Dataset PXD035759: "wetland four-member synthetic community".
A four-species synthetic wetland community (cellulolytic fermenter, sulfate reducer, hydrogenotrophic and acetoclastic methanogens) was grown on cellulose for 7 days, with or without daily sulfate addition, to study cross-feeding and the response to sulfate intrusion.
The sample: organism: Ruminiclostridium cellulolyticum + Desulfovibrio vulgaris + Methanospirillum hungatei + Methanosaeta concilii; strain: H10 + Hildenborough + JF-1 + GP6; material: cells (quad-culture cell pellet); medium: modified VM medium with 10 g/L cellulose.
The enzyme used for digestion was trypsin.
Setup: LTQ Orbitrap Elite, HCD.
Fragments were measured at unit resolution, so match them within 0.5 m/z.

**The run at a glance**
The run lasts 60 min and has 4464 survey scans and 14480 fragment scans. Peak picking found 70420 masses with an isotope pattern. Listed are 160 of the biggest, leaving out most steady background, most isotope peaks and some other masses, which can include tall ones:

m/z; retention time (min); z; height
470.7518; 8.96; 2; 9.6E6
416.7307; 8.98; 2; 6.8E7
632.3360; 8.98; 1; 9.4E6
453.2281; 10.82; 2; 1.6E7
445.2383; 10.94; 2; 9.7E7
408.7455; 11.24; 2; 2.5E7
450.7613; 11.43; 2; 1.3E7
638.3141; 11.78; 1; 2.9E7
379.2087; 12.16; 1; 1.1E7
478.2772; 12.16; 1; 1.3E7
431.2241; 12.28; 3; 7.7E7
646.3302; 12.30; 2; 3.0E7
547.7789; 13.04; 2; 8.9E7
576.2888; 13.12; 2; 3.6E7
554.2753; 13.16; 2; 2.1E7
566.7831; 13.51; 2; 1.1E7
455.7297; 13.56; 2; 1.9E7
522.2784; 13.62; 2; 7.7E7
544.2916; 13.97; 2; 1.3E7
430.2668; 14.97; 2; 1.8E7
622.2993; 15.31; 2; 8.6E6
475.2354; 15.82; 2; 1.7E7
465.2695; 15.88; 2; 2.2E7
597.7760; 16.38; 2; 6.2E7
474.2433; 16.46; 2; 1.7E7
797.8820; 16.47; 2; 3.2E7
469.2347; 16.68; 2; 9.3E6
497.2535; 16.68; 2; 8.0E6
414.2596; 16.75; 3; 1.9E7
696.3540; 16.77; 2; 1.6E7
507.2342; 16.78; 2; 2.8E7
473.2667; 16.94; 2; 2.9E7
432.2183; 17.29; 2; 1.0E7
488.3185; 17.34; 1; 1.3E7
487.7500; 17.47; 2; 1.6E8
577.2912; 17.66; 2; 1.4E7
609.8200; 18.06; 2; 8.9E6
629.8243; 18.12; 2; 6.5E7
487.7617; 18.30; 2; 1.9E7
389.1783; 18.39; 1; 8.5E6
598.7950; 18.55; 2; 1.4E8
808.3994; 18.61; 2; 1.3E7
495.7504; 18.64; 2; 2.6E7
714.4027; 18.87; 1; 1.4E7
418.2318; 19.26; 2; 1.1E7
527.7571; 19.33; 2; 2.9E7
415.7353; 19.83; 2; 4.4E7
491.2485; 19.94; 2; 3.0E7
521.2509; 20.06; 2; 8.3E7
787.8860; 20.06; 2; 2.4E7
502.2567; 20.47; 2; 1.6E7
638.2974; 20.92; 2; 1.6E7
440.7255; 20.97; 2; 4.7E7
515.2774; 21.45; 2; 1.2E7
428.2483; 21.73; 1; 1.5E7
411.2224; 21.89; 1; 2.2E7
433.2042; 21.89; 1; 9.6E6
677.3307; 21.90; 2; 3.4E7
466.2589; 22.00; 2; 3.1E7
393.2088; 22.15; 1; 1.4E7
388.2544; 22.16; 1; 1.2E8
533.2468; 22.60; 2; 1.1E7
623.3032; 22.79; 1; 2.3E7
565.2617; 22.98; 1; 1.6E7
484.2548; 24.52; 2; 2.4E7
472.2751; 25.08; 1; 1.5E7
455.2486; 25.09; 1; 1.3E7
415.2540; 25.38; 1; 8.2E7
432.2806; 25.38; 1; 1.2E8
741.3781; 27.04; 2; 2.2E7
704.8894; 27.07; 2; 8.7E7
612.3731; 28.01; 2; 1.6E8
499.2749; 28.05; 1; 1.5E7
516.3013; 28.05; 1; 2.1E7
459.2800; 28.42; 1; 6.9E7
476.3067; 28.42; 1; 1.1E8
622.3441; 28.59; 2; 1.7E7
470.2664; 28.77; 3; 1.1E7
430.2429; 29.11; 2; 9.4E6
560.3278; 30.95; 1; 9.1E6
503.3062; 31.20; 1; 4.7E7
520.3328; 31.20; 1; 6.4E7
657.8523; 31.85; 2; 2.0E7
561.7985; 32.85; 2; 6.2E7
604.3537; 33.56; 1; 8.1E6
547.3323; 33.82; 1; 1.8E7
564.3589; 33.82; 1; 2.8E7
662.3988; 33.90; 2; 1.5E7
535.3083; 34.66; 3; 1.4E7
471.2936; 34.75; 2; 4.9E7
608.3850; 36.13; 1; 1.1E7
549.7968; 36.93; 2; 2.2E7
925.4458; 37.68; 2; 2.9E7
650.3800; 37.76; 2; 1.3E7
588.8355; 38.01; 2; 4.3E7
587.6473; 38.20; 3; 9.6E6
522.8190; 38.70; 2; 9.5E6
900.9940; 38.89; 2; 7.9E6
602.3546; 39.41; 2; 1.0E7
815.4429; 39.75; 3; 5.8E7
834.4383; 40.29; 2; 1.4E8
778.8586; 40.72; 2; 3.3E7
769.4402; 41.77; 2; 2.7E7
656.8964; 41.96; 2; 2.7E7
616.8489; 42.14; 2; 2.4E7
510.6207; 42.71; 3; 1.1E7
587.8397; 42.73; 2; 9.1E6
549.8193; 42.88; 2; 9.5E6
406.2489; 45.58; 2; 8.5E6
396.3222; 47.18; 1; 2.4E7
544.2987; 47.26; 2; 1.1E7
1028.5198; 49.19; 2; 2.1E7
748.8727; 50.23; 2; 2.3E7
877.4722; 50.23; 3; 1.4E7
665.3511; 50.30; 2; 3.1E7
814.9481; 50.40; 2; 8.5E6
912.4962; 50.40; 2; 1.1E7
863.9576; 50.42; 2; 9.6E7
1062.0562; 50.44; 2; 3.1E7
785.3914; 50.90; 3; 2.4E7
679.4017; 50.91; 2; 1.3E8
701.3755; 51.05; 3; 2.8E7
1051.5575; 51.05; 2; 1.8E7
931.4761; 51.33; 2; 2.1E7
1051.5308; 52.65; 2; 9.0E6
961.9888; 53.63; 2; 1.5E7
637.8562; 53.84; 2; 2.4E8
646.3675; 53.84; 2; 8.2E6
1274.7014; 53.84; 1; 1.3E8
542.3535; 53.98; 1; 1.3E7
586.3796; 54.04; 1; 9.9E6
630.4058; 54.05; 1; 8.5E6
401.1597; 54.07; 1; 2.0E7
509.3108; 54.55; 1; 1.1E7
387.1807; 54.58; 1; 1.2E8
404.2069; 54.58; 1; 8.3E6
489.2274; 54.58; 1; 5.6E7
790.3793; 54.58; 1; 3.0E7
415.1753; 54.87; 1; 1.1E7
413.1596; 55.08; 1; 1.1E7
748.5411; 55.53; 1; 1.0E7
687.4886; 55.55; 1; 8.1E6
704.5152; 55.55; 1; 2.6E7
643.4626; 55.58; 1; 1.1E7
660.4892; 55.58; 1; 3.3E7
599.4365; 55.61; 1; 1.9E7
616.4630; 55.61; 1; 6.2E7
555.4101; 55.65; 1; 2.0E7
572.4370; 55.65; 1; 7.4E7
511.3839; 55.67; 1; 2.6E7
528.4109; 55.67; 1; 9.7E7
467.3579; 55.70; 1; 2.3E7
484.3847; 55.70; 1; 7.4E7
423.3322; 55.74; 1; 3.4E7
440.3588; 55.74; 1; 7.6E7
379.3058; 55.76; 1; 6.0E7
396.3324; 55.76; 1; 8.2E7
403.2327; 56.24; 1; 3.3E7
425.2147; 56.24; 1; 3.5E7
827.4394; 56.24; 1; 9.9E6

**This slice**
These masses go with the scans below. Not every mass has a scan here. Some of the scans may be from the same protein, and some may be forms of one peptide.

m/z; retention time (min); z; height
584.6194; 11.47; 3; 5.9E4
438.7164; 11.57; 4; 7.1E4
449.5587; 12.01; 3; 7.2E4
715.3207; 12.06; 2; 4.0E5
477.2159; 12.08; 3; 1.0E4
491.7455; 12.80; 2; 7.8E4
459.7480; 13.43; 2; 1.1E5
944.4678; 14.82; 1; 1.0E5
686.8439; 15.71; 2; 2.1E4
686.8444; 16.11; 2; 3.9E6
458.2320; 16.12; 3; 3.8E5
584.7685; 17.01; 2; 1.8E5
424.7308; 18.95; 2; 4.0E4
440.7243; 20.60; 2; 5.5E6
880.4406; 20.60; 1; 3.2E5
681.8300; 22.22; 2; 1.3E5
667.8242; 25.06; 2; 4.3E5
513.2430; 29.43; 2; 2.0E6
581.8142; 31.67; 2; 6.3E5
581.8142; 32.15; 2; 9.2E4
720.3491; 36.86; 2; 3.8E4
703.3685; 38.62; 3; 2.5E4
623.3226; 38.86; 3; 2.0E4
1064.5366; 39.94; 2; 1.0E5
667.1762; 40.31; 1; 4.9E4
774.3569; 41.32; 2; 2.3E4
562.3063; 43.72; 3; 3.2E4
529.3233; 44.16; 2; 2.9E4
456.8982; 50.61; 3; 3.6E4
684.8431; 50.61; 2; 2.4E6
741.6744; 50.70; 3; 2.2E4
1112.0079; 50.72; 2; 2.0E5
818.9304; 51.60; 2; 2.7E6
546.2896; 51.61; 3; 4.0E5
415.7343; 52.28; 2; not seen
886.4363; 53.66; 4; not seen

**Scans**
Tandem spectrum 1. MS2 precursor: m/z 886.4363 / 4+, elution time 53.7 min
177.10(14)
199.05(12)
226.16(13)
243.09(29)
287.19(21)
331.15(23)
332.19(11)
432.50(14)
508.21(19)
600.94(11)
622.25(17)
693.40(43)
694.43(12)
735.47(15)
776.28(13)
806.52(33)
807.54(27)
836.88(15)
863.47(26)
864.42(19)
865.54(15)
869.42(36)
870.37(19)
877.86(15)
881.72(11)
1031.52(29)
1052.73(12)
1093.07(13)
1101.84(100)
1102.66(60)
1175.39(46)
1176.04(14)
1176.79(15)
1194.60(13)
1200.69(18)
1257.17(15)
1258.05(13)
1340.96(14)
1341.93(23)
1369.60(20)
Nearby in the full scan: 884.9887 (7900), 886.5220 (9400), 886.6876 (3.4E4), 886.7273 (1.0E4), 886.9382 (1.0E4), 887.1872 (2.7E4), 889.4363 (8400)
Matched peaks:
mz,ion
1200.69,y10
600.94,y10^2
1101.84,y19^2
1175.39,y20^2
1340.96,y23^2
1369.60,y24^2
508.21,b5
622.25,b6
693.40,b7
806.52,b8
863.47,b9
432.50,b9^2
1031.52,b11
1194.60,b12
1341.93,b13
243.09,y2-NH3
869.42,y7-NH3
177.10,b2-H2O
694.43,b7 isotope
870.37,y7-NH3 isotope
Matches:
* HGITVNAIGPAYFPSEMTDDILANEDFHNLIK [0.90]
From: Short-chain dehydrogenase/reductase SDR (Ccel_2618, B8I6V4)

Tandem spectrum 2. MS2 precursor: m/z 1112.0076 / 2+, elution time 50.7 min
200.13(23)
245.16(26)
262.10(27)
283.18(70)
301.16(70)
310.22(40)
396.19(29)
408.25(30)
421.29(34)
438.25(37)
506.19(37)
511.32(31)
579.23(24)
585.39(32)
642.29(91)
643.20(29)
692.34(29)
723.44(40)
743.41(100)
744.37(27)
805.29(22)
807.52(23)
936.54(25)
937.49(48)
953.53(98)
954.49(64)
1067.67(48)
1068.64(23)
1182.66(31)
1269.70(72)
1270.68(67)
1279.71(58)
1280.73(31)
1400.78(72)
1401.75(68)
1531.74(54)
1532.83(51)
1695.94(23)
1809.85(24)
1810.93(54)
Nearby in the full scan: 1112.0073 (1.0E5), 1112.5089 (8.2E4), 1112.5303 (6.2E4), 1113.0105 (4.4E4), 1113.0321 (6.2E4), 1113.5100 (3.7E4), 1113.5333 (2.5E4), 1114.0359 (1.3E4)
Matched peaks:
mz,ion
310.22,y2
438.25,y3
585.39,y4
642.29,y5
743.41,y6
953.53,y8
1067.67,y9
1182.66,y10
1269.70,y11
1400.78,y12
1531.74,y13
1809.85,y15
200.13,b3
301.16,b4
692.34,b7
421.29,y3-NH3
283.18,b4-H2O
396.19,b5-H2O
511.32,b6-H2O
805.29,b8-H2O
936.54,y8-NH3 or b9-H2O
643.20,y5 isotope
744.37,y6 isotope
1068.64,y9 isotope
1270.68,y11 isotope
1401.75,y12 isotope
1532.83,y13 isotope
Matches:
* GAATIDYMMSDNPITGFQYK [0.99]
From: cellulase (Ccel_1229, B8I0L0)

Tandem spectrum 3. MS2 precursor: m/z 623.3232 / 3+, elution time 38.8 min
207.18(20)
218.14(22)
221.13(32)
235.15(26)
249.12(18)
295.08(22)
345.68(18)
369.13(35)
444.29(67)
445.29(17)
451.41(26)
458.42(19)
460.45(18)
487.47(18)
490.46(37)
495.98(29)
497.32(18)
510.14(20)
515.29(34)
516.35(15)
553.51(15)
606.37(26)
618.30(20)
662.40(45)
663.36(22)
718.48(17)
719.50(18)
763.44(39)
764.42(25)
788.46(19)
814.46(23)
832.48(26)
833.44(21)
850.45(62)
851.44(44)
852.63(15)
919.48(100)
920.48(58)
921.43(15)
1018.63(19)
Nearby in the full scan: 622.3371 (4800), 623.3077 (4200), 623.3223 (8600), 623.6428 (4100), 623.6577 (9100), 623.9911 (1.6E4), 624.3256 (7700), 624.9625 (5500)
Matched peaks:
mz,ion
218.14,y2
444.29,y4
515.29,y5
662.40,y6
763.44,y7
850.45,y8
235.15,b2
718.48,b6
919.48,b8
460.45,b8^2
1018.63,b9
510.14,b9^2
553.51,b10^2
497.32,y5-H2O
832.48,y8-H2O
788.46,b7-NH3
451.41,b8-H2O^2
207.18,a2
445.29,y4 isotope
516.35,y5 isotope
663.36,y6 isotope
764.42,y7 isotope
920.48,b8 isotope
Matches:
* FSDRIVSNVSTFAPEAK [0.99]
From: Acetolactate synthase (Ccel_0303, B8I5B0)

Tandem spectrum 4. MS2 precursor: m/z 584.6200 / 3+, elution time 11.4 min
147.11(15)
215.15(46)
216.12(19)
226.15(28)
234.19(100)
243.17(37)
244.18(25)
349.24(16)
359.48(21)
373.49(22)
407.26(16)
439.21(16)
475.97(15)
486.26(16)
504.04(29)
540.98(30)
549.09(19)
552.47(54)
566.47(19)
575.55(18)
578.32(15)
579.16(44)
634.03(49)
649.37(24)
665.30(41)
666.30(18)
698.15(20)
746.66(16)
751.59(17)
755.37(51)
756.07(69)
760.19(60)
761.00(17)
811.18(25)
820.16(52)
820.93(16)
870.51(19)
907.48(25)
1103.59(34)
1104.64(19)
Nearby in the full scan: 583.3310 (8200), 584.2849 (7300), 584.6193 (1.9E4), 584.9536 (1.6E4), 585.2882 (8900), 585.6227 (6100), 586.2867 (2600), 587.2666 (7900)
Matched peaks:
mz,ion
147.11,y1
234.19,y2
349.24,y3
578.32,y5
665.30,y6
907.48,y8
1103.59,y10
552.47,y10^2
634.03,y11^2
698.15,y12^2
755.37,y13^2
820.16,y14^2
243.17,b2
486.26,b4
649.37,b5
760.19,b13^2
215.15,a2
504.04,y9^2 or y13^3
666.30,y6 isotope
1104.64,y10 isotope
Matches:
* LEDKYPVNKSNDDSK [0.99]
From: Methyl-accepting chemotaxis sensory transducer (Ccel_3226, B8I0W0)

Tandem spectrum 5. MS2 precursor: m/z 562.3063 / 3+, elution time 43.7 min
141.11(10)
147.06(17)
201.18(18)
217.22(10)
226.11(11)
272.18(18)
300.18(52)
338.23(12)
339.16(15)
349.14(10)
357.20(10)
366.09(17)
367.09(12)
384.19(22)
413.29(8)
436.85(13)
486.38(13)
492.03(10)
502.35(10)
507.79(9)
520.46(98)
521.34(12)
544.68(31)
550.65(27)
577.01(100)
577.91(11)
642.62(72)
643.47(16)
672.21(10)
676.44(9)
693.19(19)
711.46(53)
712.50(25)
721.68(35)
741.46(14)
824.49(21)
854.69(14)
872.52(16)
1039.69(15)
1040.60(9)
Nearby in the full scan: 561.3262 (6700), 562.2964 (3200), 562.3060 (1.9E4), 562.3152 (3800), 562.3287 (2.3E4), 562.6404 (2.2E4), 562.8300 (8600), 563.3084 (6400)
Matched peaks:
mz,ion
147.06,y1
486.38,y4
741.46,y6
854.69,y7
492.03,y8^2
1039.69,y9
520.46,y9^2
577.01,y10^2
693.19,y12^2
721.68,y13^2
226.11,b2-H2O
384.19,b4-H2O
642.62,y11^2 or y5
1040.60,y9 isotope
Matches:
* ENGTMLGQLVRPLEK [0.99]
From: Histidinol dehydrogenase (hisD, B8I5V0)

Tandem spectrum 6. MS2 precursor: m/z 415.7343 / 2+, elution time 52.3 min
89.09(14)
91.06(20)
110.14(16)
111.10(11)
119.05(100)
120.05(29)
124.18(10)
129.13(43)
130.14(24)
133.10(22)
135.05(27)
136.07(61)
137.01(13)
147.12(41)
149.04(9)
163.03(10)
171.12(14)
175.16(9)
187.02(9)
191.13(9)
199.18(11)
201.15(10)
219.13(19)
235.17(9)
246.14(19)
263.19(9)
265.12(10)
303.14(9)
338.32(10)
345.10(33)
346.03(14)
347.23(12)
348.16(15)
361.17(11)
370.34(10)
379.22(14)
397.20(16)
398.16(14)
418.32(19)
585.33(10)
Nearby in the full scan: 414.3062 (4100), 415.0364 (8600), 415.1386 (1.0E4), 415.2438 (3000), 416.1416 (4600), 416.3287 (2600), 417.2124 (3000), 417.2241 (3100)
Matched peaks: none made
Matches: unassigned

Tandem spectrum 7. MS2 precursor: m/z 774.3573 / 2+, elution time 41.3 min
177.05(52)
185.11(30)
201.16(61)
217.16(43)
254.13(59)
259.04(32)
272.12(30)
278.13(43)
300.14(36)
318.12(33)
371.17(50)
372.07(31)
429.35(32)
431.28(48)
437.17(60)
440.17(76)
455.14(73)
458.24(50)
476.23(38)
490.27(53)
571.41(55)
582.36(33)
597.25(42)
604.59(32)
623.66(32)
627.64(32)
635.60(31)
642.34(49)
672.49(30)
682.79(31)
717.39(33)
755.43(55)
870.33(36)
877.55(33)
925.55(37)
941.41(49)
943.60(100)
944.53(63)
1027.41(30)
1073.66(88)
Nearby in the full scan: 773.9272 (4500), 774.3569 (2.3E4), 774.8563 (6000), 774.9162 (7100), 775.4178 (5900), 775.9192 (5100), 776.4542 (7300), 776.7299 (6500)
Matched peaks:
mz,ion
177.05,y2
278.13,y3
371.17,b4
458.24,b5
941.41,b10
440.17,b5-H2O
Matches:
* ADPSSPASDILSETSA [0.90]
From: Glucanase (Ccel_0737, B8I7V9)

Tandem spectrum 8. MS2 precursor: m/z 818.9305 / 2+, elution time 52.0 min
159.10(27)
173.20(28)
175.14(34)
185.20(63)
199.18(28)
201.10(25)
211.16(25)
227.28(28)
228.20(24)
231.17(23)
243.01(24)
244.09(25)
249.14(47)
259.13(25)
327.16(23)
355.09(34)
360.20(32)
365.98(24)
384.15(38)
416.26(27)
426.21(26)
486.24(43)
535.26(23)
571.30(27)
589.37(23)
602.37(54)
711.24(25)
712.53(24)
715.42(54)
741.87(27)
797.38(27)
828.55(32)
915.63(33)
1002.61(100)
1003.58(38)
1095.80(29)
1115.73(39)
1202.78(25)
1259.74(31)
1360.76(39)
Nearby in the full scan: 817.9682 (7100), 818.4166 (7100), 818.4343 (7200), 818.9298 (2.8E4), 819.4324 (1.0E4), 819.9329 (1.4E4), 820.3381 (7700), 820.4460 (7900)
Matched peaks:
mz,ion
175.14,y1
602.37,y5
715.42,y6
828.55,y7
915.63,y8
1002.61,y9
1115.73,y10
1202.78,y11
1259.74,y12
1360.76,y13
259.13,b2-H2O
360.20,b3-H2O
249.14,a2
1003.58,y9 isotope
Matches:
* EFTGSISSIIANIER [0.99]
From: Methyl-accepting chemotaxis sensory transducer (Ccel_3226, B8I0W0)

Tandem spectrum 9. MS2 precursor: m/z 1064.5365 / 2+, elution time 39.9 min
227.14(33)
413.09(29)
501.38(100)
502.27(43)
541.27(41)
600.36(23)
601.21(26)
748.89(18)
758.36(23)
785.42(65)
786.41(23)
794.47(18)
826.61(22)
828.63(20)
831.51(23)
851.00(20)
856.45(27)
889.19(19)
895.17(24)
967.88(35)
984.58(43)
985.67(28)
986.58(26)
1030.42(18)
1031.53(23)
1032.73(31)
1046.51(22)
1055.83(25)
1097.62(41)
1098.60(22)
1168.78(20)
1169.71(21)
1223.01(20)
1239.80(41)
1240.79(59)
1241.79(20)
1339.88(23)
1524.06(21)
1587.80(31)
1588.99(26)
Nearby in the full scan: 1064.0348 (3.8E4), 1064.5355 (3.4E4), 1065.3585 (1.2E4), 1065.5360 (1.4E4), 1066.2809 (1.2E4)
Matched peaks: none made
Matches: unknown

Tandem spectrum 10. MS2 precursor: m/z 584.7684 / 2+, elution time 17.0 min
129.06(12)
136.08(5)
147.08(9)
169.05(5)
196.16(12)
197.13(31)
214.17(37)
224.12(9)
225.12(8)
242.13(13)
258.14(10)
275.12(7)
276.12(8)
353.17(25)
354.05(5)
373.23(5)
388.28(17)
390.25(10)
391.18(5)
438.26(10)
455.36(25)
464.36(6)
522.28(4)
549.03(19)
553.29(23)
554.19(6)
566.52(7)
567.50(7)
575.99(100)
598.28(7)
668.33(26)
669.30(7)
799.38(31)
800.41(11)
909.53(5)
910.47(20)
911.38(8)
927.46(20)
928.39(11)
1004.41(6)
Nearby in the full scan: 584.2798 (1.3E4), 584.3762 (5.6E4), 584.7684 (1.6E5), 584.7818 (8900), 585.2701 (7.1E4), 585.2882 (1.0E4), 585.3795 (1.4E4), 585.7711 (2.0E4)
Matched peaks:
mz,ion
147.08,y1
276.12,y2
390.25,y3
553.29,y4
668.33,y5
799.38,y6
927.46,y7
464.36,y7^2
242.13,b2
129.06,y1-H2O
258.14,y2-H2O
373.23,y3-NH3
909.53,y7-H2O
910.47,y7-NH3
455.36,y7-H2O^2
224.12,b2-H2O
353.17,b3-NH3
598.28,b5-H2O
1004.41,b8-H2O
214.17,a2
575.99,p-H2O^2
136.08,immonium Y
354.05,b3-NH3 isotope
554.19,y4 isotope
669.30,y5 isotope
800.41,y6 isotope
911.38,y7-NH3 isotope
928.39,y7 isotope
Matches:
* QIQMDYNEK [0.99]
From: UvrABC system protein B (uvrB, B8I1G9)

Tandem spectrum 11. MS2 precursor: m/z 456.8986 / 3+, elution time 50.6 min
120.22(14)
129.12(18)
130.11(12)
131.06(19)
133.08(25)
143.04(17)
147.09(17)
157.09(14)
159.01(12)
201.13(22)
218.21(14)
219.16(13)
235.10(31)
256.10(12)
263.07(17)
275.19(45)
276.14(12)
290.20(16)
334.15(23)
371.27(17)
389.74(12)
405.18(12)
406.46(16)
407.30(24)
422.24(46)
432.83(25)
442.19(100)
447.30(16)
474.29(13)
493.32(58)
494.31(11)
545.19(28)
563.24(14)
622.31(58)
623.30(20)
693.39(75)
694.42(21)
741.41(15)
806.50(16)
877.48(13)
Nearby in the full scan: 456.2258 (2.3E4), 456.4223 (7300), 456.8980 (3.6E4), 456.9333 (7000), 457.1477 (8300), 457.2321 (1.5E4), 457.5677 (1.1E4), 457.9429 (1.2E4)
Matched peaks:
mz,ion
147.09,y1
218.21,y2
275.19,y3
422.24,y4
493.32,y5
622.31,y6
693.39,y7
806.50,y8
877.48,y9
159.01,b2
563.24,b6
129.12,y1-H2O
201.13,y2-NH3
405.18,y4-NH3
256.10,b3-H2O
545.19,b6-H2O
131.06,a2
474.29,b10^2 or b5-H2O
120.22,immonium F
494.31,y5 isotope
623.30,y6 isotope
694.42,y7 isotope
Matches:
* GTDFAALAEAFGAK [0.99]
From: Acetolactate synthase (Ccel_0303, B8I5B0)

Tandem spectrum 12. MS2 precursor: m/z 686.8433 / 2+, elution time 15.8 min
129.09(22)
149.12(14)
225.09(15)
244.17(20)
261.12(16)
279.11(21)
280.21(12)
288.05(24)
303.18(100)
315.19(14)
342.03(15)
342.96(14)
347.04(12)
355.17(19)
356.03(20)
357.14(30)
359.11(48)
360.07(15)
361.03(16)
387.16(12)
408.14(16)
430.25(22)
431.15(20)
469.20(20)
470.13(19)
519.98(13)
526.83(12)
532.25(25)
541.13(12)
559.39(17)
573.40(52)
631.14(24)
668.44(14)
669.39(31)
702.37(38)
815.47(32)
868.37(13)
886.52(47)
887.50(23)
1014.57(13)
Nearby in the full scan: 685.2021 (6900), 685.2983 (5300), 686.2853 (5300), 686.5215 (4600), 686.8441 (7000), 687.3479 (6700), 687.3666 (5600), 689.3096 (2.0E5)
Matched peaks:
mz,ion
303.18,y2
532.25,y4
702.37,y6
815.47,y7
408.14,y7^2
886.52,y8
1014.57,y9
288.05,b3
359.11,b4
469.20,b5-H2O
541.13,b6-NH3
360.07,b4 isotope
887.50,y8 isotope
Matches:
* ATDAQALAVNDQR [0.99]
From: Division initiation protein (Ccel_0570, B8I727)

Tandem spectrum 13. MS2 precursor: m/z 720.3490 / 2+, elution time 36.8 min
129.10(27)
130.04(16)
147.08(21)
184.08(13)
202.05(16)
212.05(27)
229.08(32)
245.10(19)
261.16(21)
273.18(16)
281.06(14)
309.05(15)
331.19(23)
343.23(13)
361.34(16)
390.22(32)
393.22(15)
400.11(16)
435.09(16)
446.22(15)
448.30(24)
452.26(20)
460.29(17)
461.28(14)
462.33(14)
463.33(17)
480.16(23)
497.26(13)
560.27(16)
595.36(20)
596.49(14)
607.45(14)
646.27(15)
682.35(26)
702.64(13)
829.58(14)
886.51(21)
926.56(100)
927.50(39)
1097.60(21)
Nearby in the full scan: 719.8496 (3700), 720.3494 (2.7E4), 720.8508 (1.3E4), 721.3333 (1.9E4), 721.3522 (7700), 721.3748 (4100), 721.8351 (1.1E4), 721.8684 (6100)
Matched peaks:
mz,ion
147.08,y1
361.34,y3
448.30,y4
595.36,y5
682.35,y6
829.58,y7
926.56,y8
1097.60,y10
229.08,b2
400.11,b4
129.10,y1-H2O
212.05,b2-NH3
497.26,b5-NH3
343.23,b3 or y3-H2O
927.50,y8 isotope
Matches:
* NNNGNPFSFSTIK [0.99]
From: Resolvase domain protein (Ccel_2122, B8I433)

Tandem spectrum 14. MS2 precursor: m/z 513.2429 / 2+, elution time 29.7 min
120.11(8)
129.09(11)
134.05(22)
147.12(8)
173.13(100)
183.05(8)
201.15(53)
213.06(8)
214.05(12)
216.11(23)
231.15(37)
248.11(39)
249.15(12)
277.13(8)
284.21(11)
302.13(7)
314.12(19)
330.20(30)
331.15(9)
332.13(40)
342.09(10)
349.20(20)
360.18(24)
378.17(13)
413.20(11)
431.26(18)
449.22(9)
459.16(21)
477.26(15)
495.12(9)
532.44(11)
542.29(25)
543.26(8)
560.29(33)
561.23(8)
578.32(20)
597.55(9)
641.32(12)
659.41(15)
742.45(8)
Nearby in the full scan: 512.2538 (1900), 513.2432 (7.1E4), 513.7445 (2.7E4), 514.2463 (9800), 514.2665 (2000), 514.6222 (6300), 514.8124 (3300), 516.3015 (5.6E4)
Matched peaks: none made
Matches: no peptide assigned

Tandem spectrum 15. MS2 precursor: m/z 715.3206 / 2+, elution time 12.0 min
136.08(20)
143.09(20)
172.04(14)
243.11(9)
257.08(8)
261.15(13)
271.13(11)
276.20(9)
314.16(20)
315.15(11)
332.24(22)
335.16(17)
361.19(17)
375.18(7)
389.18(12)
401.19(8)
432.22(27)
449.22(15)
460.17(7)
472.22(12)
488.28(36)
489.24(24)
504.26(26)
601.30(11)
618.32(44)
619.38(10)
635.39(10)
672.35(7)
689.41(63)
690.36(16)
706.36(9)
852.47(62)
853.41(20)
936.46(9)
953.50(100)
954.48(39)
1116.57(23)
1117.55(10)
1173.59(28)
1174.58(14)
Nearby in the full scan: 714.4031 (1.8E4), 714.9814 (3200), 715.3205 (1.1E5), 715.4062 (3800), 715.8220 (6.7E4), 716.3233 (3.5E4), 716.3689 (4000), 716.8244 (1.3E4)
Matched peaks:
mz,ion
332.24,y3
504.26,y5
618.32,y6
689.41,y7
852.47,y8
953.50,y9
1116.57,y10
1173.59,y11
143.09,b2
257.08,b3
314.16,b4
601.30,y6-NH3
672.35,y7-NH3
936.46,y9-NH3
635.39,y12-H2O^2
460.17,b5-NH3
449.22,a5
706.36,p-H2O^2
136.08,immonium Y
619.38,y6 isotope
690.36,y7 isotope
853.41,y8 isotope
954.48,y9 isotope
1117.55,y10 isotope
1174.58,y11 isotope
Matches:
* AANGYTYANGDNAK [0.99]
From: Glucanase (Ccel_0737, B8I7V9)

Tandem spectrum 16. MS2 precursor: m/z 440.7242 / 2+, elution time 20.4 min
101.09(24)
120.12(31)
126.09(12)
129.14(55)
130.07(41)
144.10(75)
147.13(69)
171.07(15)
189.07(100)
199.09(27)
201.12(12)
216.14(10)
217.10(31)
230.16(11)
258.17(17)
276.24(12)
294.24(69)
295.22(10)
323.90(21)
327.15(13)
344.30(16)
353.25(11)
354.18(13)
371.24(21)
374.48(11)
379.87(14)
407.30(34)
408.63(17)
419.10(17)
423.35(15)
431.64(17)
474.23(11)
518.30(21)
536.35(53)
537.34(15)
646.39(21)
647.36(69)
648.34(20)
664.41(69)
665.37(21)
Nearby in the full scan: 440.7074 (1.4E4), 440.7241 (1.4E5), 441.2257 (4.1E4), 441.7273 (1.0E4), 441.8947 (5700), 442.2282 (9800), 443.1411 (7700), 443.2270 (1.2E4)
Matched peaks:
mz,ion
147.13,y1
294.24,y2
407.30,y3
536.35,y4
664.41,y5
217.10,b2
474.23,b4
129.14,y1-H2O
276.24,y2-H2O
518.30,y4-H2O
646.39,y5-H2O
199.09,b2-H2O
327.15,b3-H2O
189.07,a2
431.64,p-H2O^2
120.12,immonium F
537.34,y4 isotope
665.37,y5 isotope
Matches:
* DTQELFK [0.99]
From: Methyl-accepting chemotaxis sensory transducer (Ccel_3226, B8I0W0)

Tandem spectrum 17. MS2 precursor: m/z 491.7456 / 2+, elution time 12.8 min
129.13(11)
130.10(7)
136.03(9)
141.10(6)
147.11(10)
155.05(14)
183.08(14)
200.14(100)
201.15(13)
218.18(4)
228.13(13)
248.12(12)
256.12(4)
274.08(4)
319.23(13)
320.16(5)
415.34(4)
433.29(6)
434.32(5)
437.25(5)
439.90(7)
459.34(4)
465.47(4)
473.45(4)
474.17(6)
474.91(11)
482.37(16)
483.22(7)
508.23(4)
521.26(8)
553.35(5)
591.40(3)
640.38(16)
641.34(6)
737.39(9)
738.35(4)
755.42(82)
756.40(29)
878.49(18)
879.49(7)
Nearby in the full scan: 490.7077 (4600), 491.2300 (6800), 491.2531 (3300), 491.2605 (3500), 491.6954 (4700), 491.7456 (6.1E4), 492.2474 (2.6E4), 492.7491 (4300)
Matched peaks:
mz,ion
147.11,y1
248.12,y2
319.23,y3
482.37,y4
553.35,y5
640.38,y6
755.42,y7
228.13,b2
129.13,y1-H2O
737.39,y7-H2O
200.14,a2
136.03,immonium Y
641.34,y6 isotope
756.40,y7 isotope
Matches:
* NIDSAYATK [0.99]
From: Glucanase (Ccel_0737, B8I7V9)

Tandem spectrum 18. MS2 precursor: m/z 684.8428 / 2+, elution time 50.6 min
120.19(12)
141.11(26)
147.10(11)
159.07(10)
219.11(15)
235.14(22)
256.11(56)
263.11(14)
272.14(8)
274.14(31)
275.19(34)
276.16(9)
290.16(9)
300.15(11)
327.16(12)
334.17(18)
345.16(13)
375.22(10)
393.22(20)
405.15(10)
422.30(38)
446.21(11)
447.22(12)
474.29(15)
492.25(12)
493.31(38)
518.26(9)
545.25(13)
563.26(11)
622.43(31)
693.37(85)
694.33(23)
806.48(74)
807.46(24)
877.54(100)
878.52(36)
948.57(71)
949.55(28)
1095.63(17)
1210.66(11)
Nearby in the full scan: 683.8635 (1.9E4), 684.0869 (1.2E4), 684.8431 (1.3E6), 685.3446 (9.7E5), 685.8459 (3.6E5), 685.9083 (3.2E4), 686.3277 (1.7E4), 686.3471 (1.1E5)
Same neutral mass as scan 11, in a different charge state and at about the same time. Recurring here: that scan's y1, y3, y4, y5, y6, y7, y8 and y9.
Matched peaks:
mz,ion
147.10,y1
275.19,y3
422.30,y4
493.31,y5
622.43,y6
693.37,y7
806.48,y8
877.54,y9
948.57,y10
1095.63,y11
1210.66,y12
159.07,b2
274.14,b3
492.25,b5
563.26,b6
141.11,b2-H2O
256.11,b3-H2O
474.29,b5-H2O
545.25,b6-H2O
393.22,a4
120.19,immonium F
694.33,y7 isotope
807.46,y8 isotope
878.52,y9 isotope
949.55,y10 isotope
Matches:
* GTDFAALAEAFGAK [0.99]
From: Acetolactate synthase (Ccel_0303, B8I5B0)

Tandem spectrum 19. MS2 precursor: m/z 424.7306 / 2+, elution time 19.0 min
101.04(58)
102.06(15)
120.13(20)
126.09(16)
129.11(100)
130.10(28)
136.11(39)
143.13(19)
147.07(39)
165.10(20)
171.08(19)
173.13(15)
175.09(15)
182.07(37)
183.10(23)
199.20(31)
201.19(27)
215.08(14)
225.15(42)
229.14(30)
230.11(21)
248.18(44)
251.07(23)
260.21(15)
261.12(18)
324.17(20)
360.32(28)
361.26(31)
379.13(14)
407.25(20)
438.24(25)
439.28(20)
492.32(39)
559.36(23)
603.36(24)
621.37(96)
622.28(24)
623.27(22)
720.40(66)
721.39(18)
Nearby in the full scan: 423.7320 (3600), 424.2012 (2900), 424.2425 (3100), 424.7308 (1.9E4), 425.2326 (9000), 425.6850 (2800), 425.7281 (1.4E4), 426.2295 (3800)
Matched peaks:
mz,ion
147.07,y1
248.18,y2
361.26,y3
492.32,y4
621.37,y5
720.40,y6
129.11,b2
603.36,y5-H2O
101.04,a2
622.28,y5 isotope
721.39,y6 isotope
Matches:
* GAVEMLTK [0.99]
From: Short-chain dehydrogenase/reductase SDR (Ccel_2618, B8I6V4)

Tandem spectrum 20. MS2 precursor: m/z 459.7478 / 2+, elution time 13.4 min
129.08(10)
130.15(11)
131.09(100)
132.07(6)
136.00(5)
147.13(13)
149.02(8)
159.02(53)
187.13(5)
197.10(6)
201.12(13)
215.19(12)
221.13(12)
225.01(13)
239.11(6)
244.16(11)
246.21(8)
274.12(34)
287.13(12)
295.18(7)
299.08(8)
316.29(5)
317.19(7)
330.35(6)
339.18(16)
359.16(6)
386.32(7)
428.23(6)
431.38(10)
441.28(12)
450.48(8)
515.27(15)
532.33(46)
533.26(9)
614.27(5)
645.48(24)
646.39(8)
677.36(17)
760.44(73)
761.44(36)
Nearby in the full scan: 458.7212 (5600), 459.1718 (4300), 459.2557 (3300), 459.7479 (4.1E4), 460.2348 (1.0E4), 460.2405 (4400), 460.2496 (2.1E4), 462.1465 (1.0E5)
Matched peaks:
mz,ion
147.13,y1
246.21,y2
317.19,y3
431.38,y4
532.33,y5
645.48,y6
760.44,y7
159.02,b2
274.12,b3
129.08,y1-H2O
130.15,y1-NH3
515.27,y5-NH3
131.09,a2
359.16,a4
533.26,y5 isotope
646.39,y6 isotope
761.44,y7 isotope
Matches:
* SADITNAVK [0.99]
From: Short-chain dehydrogenase/reductase SDR (Ccel_2618, B8I6V4)

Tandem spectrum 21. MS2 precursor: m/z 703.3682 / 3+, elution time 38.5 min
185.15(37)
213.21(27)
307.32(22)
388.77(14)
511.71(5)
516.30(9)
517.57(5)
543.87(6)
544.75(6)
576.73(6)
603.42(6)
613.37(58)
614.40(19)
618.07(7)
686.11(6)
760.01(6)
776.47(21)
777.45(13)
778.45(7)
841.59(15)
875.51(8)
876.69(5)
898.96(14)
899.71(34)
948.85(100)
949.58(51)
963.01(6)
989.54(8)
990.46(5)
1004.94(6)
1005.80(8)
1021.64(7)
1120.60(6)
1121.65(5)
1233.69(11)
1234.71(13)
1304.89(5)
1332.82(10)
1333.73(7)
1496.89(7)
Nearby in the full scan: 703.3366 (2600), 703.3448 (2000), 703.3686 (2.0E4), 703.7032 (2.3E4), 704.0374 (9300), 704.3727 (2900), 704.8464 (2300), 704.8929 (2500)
Matched peaks:
mz,ion
516.30,y5
613.37,y6
307.32,y6^2
776.47,y7
388.77,y7^2
875.51,y8
511.71,y9^2
760.01,y13^2
841.59,y14^2
898.96,y15^2
948.85,y16^2
1004.94,y17^2
213.21,b2
989.54,b8
543.87,b9^2
1233.69,b10
1332.82,b11
185.15,a2
614.40,y6 isotope
777.45,y7 isotope
876.69,y8 isotope
990.46,b8 isotope
1333.73,b11 isotope
Matches:
* VIVDYNREPFVYPAGNVR [0.99]
From: VTC domain-containing protein (Ccel_1304, B8I0T3)

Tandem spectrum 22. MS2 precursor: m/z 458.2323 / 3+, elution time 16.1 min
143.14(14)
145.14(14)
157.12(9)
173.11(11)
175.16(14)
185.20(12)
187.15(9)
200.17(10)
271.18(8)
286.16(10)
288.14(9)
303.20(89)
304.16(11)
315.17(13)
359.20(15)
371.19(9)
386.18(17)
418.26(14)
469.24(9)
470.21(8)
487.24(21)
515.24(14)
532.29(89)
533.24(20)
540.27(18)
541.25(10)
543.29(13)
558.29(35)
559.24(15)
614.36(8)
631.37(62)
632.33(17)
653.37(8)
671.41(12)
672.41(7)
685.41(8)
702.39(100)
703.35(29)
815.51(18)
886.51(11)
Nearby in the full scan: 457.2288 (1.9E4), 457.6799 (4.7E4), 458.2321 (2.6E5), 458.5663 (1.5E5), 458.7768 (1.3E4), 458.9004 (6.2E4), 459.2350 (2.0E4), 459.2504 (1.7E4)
The same neutral mass as scan 12, at another charge and at about the same time. Recurring here: that scan's b3, b4, y2, y4, y6, y7 and y8.
Matched peaks:
mz,ion
175.16,y1
303.20,y2
418.26,y3
532.29,y4
631.37,y5
702.39,y6
815.51,y7
886.51,y8
543.29,y10^2
173.11,b2
288.14,b3
359.20,b4
487.24,b5
558.29,b6
671.41,b7
157.12,y1-H2O
286.16,y2-NH3
515.24,y4-NH3
614.36,y5-NH3
685.41,y6-NH3
540.27,b6-H2O
653.37,b7-H2O
145.14,a2
469.24,b5-H2O or b10-H2O^2
533.24,y4 isotope
559.24,b6 isotope
632.33,y5 isotope
703.35,y6 isotope
Matches:
* ATDAQALAVNDQR [0.99]
From: Division initiation protein (Ccel_0570, B8I727)

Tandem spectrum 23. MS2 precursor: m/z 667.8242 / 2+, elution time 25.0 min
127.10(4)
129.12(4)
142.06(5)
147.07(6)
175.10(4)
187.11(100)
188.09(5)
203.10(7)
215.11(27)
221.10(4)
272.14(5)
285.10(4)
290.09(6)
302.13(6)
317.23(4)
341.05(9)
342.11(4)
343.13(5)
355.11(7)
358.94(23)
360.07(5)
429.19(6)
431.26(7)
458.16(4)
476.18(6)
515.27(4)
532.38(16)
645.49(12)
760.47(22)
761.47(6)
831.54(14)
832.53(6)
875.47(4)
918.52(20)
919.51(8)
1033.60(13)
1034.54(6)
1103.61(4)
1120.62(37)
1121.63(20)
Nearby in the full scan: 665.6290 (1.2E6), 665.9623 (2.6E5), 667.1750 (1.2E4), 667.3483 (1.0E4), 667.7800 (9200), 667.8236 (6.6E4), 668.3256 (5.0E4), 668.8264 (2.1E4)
Relative to scan 20, the neutral mass is about 416.15 Da heavier. Shared peaks include scan 20's y1, y3, y4, y5, y6 and y7.
Matched peaks:
mz,ion
147.07,y1
317.23,y3
431.26,y4
532.38,y5
645.49,y6
760.47,y7
831.54,y8
918.52,y9
1033.60,y10
1120.62,y11
215.11,b2
302.13,b3
129.12,y1-H2O
515.27,y5-NH3
1103.61,y11-NH3
187.11,a2
476.18,a5
761.47,y7 isotope
832.53,y8 isotope
919.51,y9 isotope
1034.54,y10 isotope
1121.63,y11 isotope
Matches:
* DVSDSADITNAVK [0.99]
From: Short-chain dehydrogenase/reductase SDR (Ccel_2618, B8I6V4)

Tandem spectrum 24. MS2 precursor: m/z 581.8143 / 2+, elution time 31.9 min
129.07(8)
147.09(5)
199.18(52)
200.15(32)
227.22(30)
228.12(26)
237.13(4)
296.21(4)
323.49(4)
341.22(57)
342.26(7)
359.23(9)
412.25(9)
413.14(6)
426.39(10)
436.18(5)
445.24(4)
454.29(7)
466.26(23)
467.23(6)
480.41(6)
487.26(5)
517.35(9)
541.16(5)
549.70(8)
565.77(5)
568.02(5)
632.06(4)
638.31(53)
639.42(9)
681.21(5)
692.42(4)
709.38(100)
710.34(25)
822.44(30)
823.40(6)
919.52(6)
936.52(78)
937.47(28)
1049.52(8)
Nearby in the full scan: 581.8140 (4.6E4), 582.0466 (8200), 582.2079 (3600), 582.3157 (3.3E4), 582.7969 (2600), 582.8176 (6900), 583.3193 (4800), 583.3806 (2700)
Matched peaks:
mz,ion
466.26,y4
638.31,y6
709.38,y7
822.44,y8
936.52,y9
1049.52,y10
227.22,b2
341.22,b3
454.29,b4
692.42,y7-NH3
919.52,y9-NH3
436.18,b4-H2O
199.18,a2
426.39,a4
467.23,y4 isotope
639.42,y6 isotope
710.34,y7 isotope
937.47,y9 isotope
Matches:
* IINIAGDGSFR [0.99]
From: Acetolactate synthase (Ccel_0303, B8I5B0)

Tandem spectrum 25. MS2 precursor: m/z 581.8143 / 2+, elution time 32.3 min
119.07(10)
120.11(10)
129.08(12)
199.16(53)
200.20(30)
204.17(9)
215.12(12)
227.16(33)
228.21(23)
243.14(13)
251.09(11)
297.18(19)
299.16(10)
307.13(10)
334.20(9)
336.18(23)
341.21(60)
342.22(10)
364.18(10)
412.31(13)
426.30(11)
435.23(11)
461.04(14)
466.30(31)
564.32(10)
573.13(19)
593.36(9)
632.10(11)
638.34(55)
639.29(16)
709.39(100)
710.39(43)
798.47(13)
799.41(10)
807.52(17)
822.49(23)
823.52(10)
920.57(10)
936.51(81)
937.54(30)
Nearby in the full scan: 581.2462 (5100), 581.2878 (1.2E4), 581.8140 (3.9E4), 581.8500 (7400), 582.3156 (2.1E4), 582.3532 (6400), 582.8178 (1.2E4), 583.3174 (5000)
The same precursor as scan 24 and at about the same time. Recurring here: scan 24's b2, b3, y4, y6, y7, y8 and y9.
Matched peaks:
mz,ion
466.30,y4
638.34,y6
709.39,y7
822.49,y8
936.51,y9
227.16,b2
341.21,b3
199.16,a2
426.30,a4
564.32,y5-NH3 or b6-H2O
573.13,p-H2O^2
120.11,immonium F
639.29,y6 isotope
710.39,y7 isotope
937.54,y9 isotope
Matches:
* IINIAGDGSFR [0.99]
From: Acetolactate synthase (Ccel_0303, B8I5B0)

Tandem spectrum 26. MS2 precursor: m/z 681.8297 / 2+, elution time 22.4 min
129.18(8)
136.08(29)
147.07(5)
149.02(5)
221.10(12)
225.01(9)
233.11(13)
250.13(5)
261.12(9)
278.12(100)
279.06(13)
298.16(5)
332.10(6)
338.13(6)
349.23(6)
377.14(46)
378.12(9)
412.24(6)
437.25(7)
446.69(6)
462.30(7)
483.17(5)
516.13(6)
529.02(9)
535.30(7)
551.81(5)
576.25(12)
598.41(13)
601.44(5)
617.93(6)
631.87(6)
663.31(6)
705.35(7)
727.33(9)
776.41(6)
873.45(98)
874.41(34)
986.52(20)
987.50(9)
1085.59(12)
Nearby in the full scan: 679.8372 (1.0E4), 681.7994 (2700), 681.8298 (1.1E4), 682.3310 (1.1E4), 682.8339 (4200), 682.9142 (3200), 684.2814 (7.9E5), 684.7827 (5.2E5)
Matched peaks:
mz,ion
147.07,y1
576.25,y5
705.35,y6
776.41,y7
873.45,y8
437.25,y8^2
986.52,y9
1085.59,y10
278.12,b2
377.14,b3
129.18,y1-H2O
261.12,b2-NH3
250.13,a2
349.23,a3
378.12,b3 isotope
874.41,y8 isotope
987.50,y9 isotope
Matches:
* YNVLPAENADEK [0.99]
From: Extracellular solute-binding protein family 1 (Ccel_0948, B8I951)

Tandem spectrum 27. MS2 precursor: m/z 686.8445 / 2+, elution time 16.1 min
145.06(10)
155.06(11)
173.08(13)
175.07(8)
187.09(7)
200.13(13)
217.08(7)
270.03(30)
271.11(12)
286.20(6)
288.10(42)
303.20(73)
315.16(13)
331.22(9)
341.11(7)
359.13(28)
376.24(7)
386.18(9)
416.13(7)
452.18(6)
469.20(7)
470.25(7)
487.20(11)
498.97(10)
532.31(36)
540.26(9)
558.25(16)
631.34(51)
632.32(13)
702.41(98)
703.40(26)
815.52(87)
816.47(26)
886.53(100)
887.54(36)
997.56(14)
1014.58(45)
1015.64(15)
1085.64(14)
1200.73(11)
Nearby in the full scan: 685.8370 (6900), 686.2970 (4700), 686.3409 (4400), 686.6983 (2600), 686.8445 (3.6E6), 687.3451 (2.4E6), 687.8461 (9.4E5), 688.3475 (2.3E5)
Same neutral mass as scan 22, in a different charge state and at about the same time. Recurring here: scan 22's b6, y1, y2, y4, y5, y6, y7 and y8.
Matched peaks:
mz,ion
175.07,y1
303.20,y2
532.31,y4
631.34,y5
702.41,y6
815.52,y7
886.53,y8
1014.58,y9
1085.64,y10
1200.73,y11
173.08,b2
288.10,b3
359.13,b4
487.20,b5
558.25,b6
286.20,y2-NH3
997.56,y9-NH3
498.97,y9-H2O^2
155.06,b2-H2O
270.03,b3-H2O
341.11,b4-H2O
469.20,b5-H2O
540.26,b6-H2O
145.06,a2
331.22,a4
632.32,y5 isotope
703.40,y6 isotope
816.47,y7 isotope
887.54,y8 isotope
1015.64,y9 isotope
Matches:
* ATDAQALAVNDQR [0.99]
From: Division initiation protein (Ccel_0570, B8I727)

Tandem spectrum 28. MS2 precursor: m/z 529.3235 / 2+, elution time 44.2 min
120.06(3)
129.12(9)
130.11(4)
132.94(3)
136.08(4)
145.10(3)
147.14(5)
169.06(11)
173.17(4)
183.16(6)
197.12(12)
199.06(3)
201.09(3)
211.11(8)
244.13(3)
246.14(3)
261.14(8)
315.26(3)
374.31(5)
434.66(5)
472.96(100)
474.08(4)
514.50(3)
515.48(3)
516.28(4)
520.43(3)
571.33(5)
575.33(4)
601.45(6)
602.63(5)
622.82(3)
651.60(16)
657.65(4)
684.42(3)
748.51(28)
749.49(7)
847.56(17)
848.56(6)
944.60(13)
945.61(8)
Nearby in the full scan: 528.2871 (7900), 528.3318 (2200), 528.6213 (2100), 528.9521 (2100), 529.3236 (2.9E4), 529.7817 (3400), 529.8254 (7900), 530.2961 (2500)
Matched peaks:
mz,ion
147.14,y1
261.14,y2
374.31,y3
601.45,y5
748.51,y6
847.56,y7
944.60,y8
472.96,y8^2
211.11,b2
571.33,b5
684.42,b6
129.12,y1-H2O
183.16,a2
520.43,p-H2O^2
120.06,immonium F
749.49,y6 isotope
848.56,y7 isotope
945.61,y8 isotope
Matches:
* IPVFNILNK [0.99]
From: TIGR04066 family peptide maturation system protein (Ccel_2599, B8I6T5)

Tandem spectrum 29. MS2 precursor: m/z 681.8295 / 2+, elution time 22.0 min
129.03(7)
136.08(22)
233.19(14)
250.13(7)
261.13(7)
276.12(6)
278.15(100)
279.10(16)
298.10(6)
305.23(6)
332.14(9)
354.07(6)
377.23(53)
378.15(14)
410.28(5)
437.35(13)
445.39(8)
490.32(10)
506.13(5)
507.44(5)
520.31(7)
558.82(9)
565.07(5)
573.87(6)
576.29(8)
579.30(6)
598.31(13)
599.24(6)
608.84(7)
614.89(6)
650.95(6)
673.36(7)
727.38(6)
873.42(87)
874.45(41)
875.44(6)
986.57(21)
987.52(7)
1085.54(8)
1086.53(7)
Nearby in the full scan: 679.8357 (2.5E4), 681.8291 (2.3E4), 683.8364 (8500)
The same precursor as scan 26 and at about the same time. Shared peaks include scan 26's b2, b3, y5, y8, y8^2, y9 and y10.
Matched peaks:
mz,ion
276.12,y2
576.29,y5
873.42,y8
437.35,y8^2
986.57,y9
1085.54,y10
278.15,b2
377.23,b3
490.32,b4
129.03,y1-H2O
261.13,b2-NH3
250.13,a2
378.15,b3 isotope
874.45,y8 isotope
987.52,y9 isotope
1086.53,y10 isotope
Matches:
* YNVLPAENADEK [0.90]
From: Extracellular solute-binding protein family 1 (Ccel_0948, B8I951)

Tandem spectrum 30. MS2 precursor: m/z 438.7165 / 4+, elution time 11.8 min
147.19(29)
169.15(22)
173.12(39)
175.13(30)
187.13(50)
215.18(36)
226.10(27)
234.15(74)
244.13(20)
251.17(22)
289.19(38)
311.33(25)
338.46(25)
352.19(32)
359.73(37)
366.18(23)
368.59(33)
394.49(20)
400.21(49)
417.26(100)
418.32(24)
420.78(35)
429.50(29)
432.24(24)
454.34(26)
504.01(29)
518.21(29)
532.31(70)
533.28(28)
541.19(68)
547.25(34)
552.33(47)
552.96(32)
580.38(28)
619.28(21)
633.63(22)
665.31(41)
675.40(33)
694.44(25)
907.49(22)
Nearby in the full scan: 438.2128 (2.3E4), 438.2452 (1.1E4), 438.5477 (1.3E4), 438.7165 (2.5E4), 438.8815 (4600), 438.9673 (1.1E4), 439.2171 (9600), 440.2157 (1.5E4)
Same neutral mass as scan 4, in a different charge state and at about the same time. The peaks in common include scan 4's y1, y2, y6, y8, y10^2 and y11^2.
Matched peaks:
mz,ion
147.19,y1
234.15,y2
175.13,y3^2
665.31,y6
907.49,y8
454.34,y8^2
504.01,y9^2
552.33,y10^2
368.59,y10^3
633.63,y11^2
547.25,y14^3
215.18,a2
Matches:
* LEDKYPVNKSNDDSK [0.99]
From: Methyl-accepting chemotaxis sensory transducer (Ccel_3226, B8I0W0)

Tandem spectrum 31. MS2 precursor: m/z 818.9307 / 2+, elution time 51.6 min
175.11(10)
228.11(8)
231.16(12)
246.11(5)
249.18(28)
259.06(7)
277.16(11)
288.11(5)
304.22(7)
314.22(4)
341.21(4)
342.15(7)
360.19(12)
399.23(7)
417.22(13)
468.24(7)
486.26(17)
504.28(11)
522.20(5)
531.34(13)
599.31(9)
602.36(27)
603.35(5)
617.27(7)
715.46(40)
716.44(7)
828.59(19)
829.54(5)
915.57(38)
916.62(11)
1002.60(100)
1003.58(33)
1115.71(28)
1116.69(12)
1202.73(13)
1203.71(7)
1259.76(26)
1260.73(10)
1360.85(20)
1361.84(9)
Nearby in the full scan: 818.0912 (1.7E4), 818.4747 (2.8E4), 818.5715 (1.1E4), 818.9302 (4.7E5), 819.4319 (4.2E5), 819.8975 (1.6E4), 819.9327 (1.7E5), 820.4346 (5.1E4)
Same precursor as scan 8 and at about the same time. The peaks in common include that scan's y6, y7, y8, y9, y10, y11, y12 and y13.
Matched peaks:
mz,ion
175.11,y1
304.22,y2
531.34,y4
602.36,y5
715.46,y6
828.59,y7
915.57,y8
1002.60,y9
1115.71,y10
1202.73,y11
1259.76,y12
1360.85,y13
277.16,b2
522.20,b5
399.23,y3-H2O
259.06,b2-H2O
360.19,b3-H2O
504.28,b5-H2O
617.27,b6-H2O
249.18,a2
417.22,b4-H2O or y3
603.35,y5 isotope
716.44,y6 isotope
829.54,y7 isotope
916.62,y8 isotope
1003.58,y9 isotope
1116.69,y10 isotope
1260.73,y12 isotope
1361.84,y13 isotope
Matches:
* EFTGSISSIIANIER [0.99]
From: Methyl-accepting chemotaxis sensory transducer (Ccel_3226, B8I0W0)

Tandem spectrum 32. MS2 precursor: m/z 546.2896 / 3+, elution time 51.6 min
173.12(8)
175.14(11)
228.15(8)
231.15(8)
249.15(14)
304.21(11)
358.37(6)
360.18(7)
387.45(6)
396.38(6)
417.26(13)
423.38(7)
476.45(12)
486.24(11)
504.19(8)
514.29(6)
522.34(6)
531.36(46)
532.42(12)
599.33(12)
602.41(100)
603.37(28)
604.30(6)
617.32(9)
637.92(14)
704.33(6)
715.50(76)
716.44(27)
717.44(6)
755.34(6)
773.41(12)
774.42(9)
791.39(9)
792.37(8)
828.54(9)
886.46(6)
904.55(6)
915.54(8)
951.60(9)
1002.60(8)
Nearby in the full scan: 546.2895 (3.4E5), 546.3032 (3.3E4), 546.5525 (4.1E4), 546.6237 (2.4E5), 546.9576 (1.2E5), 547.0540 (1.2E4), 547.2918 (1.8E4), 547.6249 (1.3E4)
Same neutral mass as scan 31, in a different charge state and at about the same time. The peaks in common include that scan's y1, y2, y4, y5, y6, y7, y8 and y9.
Matched peaks:
mz,ion
175.14,y1
304.21,y2
417.26,y3
531.36,y4
602.41,y5
715.50,y6
358.37,y6^2
828.54,y7
915.54,y8
1002.60,y9
522.34,b5
514.29,y4-NH3
360.18,b3-H2O
504.19,b5-H2O
617.32,b6-H2O
704.33,b7-H2O
791.39,b8-H2O
396.38,b8-H2O^2
904.55,b9-H2O
249.15,a2
532.42,y4 isotope
603.37,y5 isotope
716.44,y6 isotope
Matches:
* EFTGSISSIIANIER [0.99]
From: Methyl-accepting chemotaxis sensory transducer (Ccel_3226, B8I0W0)

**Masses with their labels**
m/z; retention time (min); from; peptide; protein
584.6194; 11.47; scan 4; LEDKYPVNKSNDDSK; Methyl-accepting chemotaxis sensory transducer (B8I0W0)
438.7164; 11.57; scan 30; LEDKYPVNKSNDDSK; Methyl-accepting chemotaxis sensory transducer (B8I0W0)
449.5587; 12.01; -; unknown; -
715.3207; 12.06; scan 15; AANGYTYANGDNAK; Glucanase (B8I7V9)
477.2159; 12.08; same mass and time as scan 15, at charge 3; AANGYTYANGDNAK; Glucanase (B8I7V9)
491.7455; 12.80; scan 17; NIDSAYATK; Glucanase (B8I7V9)
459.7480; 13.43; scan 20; SADITNAVK; Short-chain dehydrogenase/reductase SDR (B8I6V4)
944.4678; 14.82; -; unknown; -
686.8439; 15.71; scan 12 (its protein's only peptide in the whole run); ATDAQALAVNDQR; Division initiation protein (B8I727) (rests on one peptide)
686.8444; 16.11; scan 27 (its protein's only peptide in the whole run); ATDAQALAVNDQR; Division initiation protein (B8I727) (rests on one peptide)
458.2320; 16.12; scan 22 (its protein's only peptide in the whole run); ATDAQALAVNDQR; Division initiation protein (B8I727) (rests on one peptide)
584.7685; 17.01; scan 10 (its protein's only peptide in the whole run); QIQMDYNEK; uvrB (rests on one peptide)
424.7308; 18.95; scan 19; GAVEMLTK; Short-chain dehydrogenase/reductase SDR (B8I6V4)
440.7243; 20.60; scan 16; DTQELFK; Methyl-accepting chemotaxis sensory transducer (B8I0W0)
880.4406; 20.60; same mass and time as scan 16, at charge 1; DTQELFK; Methyl-accepting chemotaxis sensory transducer (B8I0W0)
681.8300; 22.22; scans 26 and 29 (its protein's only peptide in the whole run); YNVLPAENADEK; Extracellular solute-binding protein family 1 (B8I951) (rests on one peptide)
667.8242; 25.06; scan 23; DVSDSADITNAVK; Short-chain dehydrogenase/reductase SDR (B8I6V4)
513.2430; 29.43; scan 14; unknown; -
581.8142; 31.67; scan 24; IINIAGDGSFR; Acetolactate synthase (B8I5B0)
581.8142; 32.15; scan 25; IINIAGDGSFR; Acetolactate synthase (B8I5B0)
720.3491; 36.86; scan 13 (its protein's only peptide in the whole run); NNNGNPFSFSTIK; Resolvase domain protein (B8I433) (rests on one peptide)
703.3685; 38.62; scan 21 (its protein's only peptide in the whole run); VIVDYNREPFVYPAGNVR; VTC domain-containing protein (B8I0T3) (rests on one peptide)
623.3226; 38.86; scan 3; FSDRIVSNVSTFAPEAK; Acetolactate synthase (B8I5B0)
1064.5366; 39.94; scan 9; unknown; -
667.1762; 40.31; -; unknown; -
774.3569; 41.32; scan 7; ADPSSPASDILSETSA; Glucanase (B8I7V9)
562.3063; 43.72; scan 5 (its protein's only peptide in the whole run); ENGTMLGQLVRPLEK; hisD (rests on one peptide)
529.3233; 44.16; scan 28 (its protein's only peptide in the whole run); IPVFNILNK; TIGR04066 family peptide maturation system protein (B8I6T5) (rests on one peptide)
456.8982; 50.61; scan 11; GTDFAALAEAFGAK; Acetolactate synthase (B8I5B0)
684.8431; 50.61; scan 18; GTDFAALAEAFGAK; Acetolactate synthase (B8I5B0)
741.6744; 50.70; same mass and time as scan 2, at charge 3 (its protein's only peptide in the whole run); GAATIDYMMSDNPITGFQYK; cellulase (B8I0L0) (rests on one peptide)
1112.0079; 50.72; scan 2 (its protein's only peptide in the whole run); GAATIDYMMSDNPITGFQYK; cellulase (B8I0L0) (rests on one peptide)
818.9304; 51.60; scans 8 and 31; EFTGSISSIIANIER; Methyl-accepting chemotaxis sensory transducer (B8I0W0)
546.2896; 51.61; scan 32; EFTGSISSIIANIER; Methyl-accepting chemotaxis sensory transducer (B8I0W0)
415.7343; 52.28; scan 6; unknown; -
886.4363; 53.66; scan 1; HGITVNAIGPAYFPSEMTDDILANEDFHNLIK; Short-chain dehydrogenase/reductase SDR (B8I6V4)

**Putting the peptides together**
- Scans 1, 19, 20 and 23: 4 peptides of Short-chain dehydrogenase/reductase SDR (Ccel_2618, B8I6V4). These scans cover residues 66-78, 165-172 and 181-212 of its 255 residues.
- Scans 3, 11, 18, 24 and 25: 3 peptides of Acetolactate synthase (Ccel_0303, B8I5B0). These scans cover residues 282-298, 434-444 and 493-506 of its 559 residues.
- Scans 4, 8, 16, 30, 31 and 32: 3 peptides of Methyl-accepting chemotaxis sensory transducer (Ccel_3226, B8I0W0). These scans cover residues 279-293, 598-612 and 637-643 of its 732 residues.
- Scans 7, 15 and 17: 3 peptides of Glucanase (Ccel_0737, B8I7V9). These scans cover residues 175-190, 201-209 and 396-409 of its 526 residues.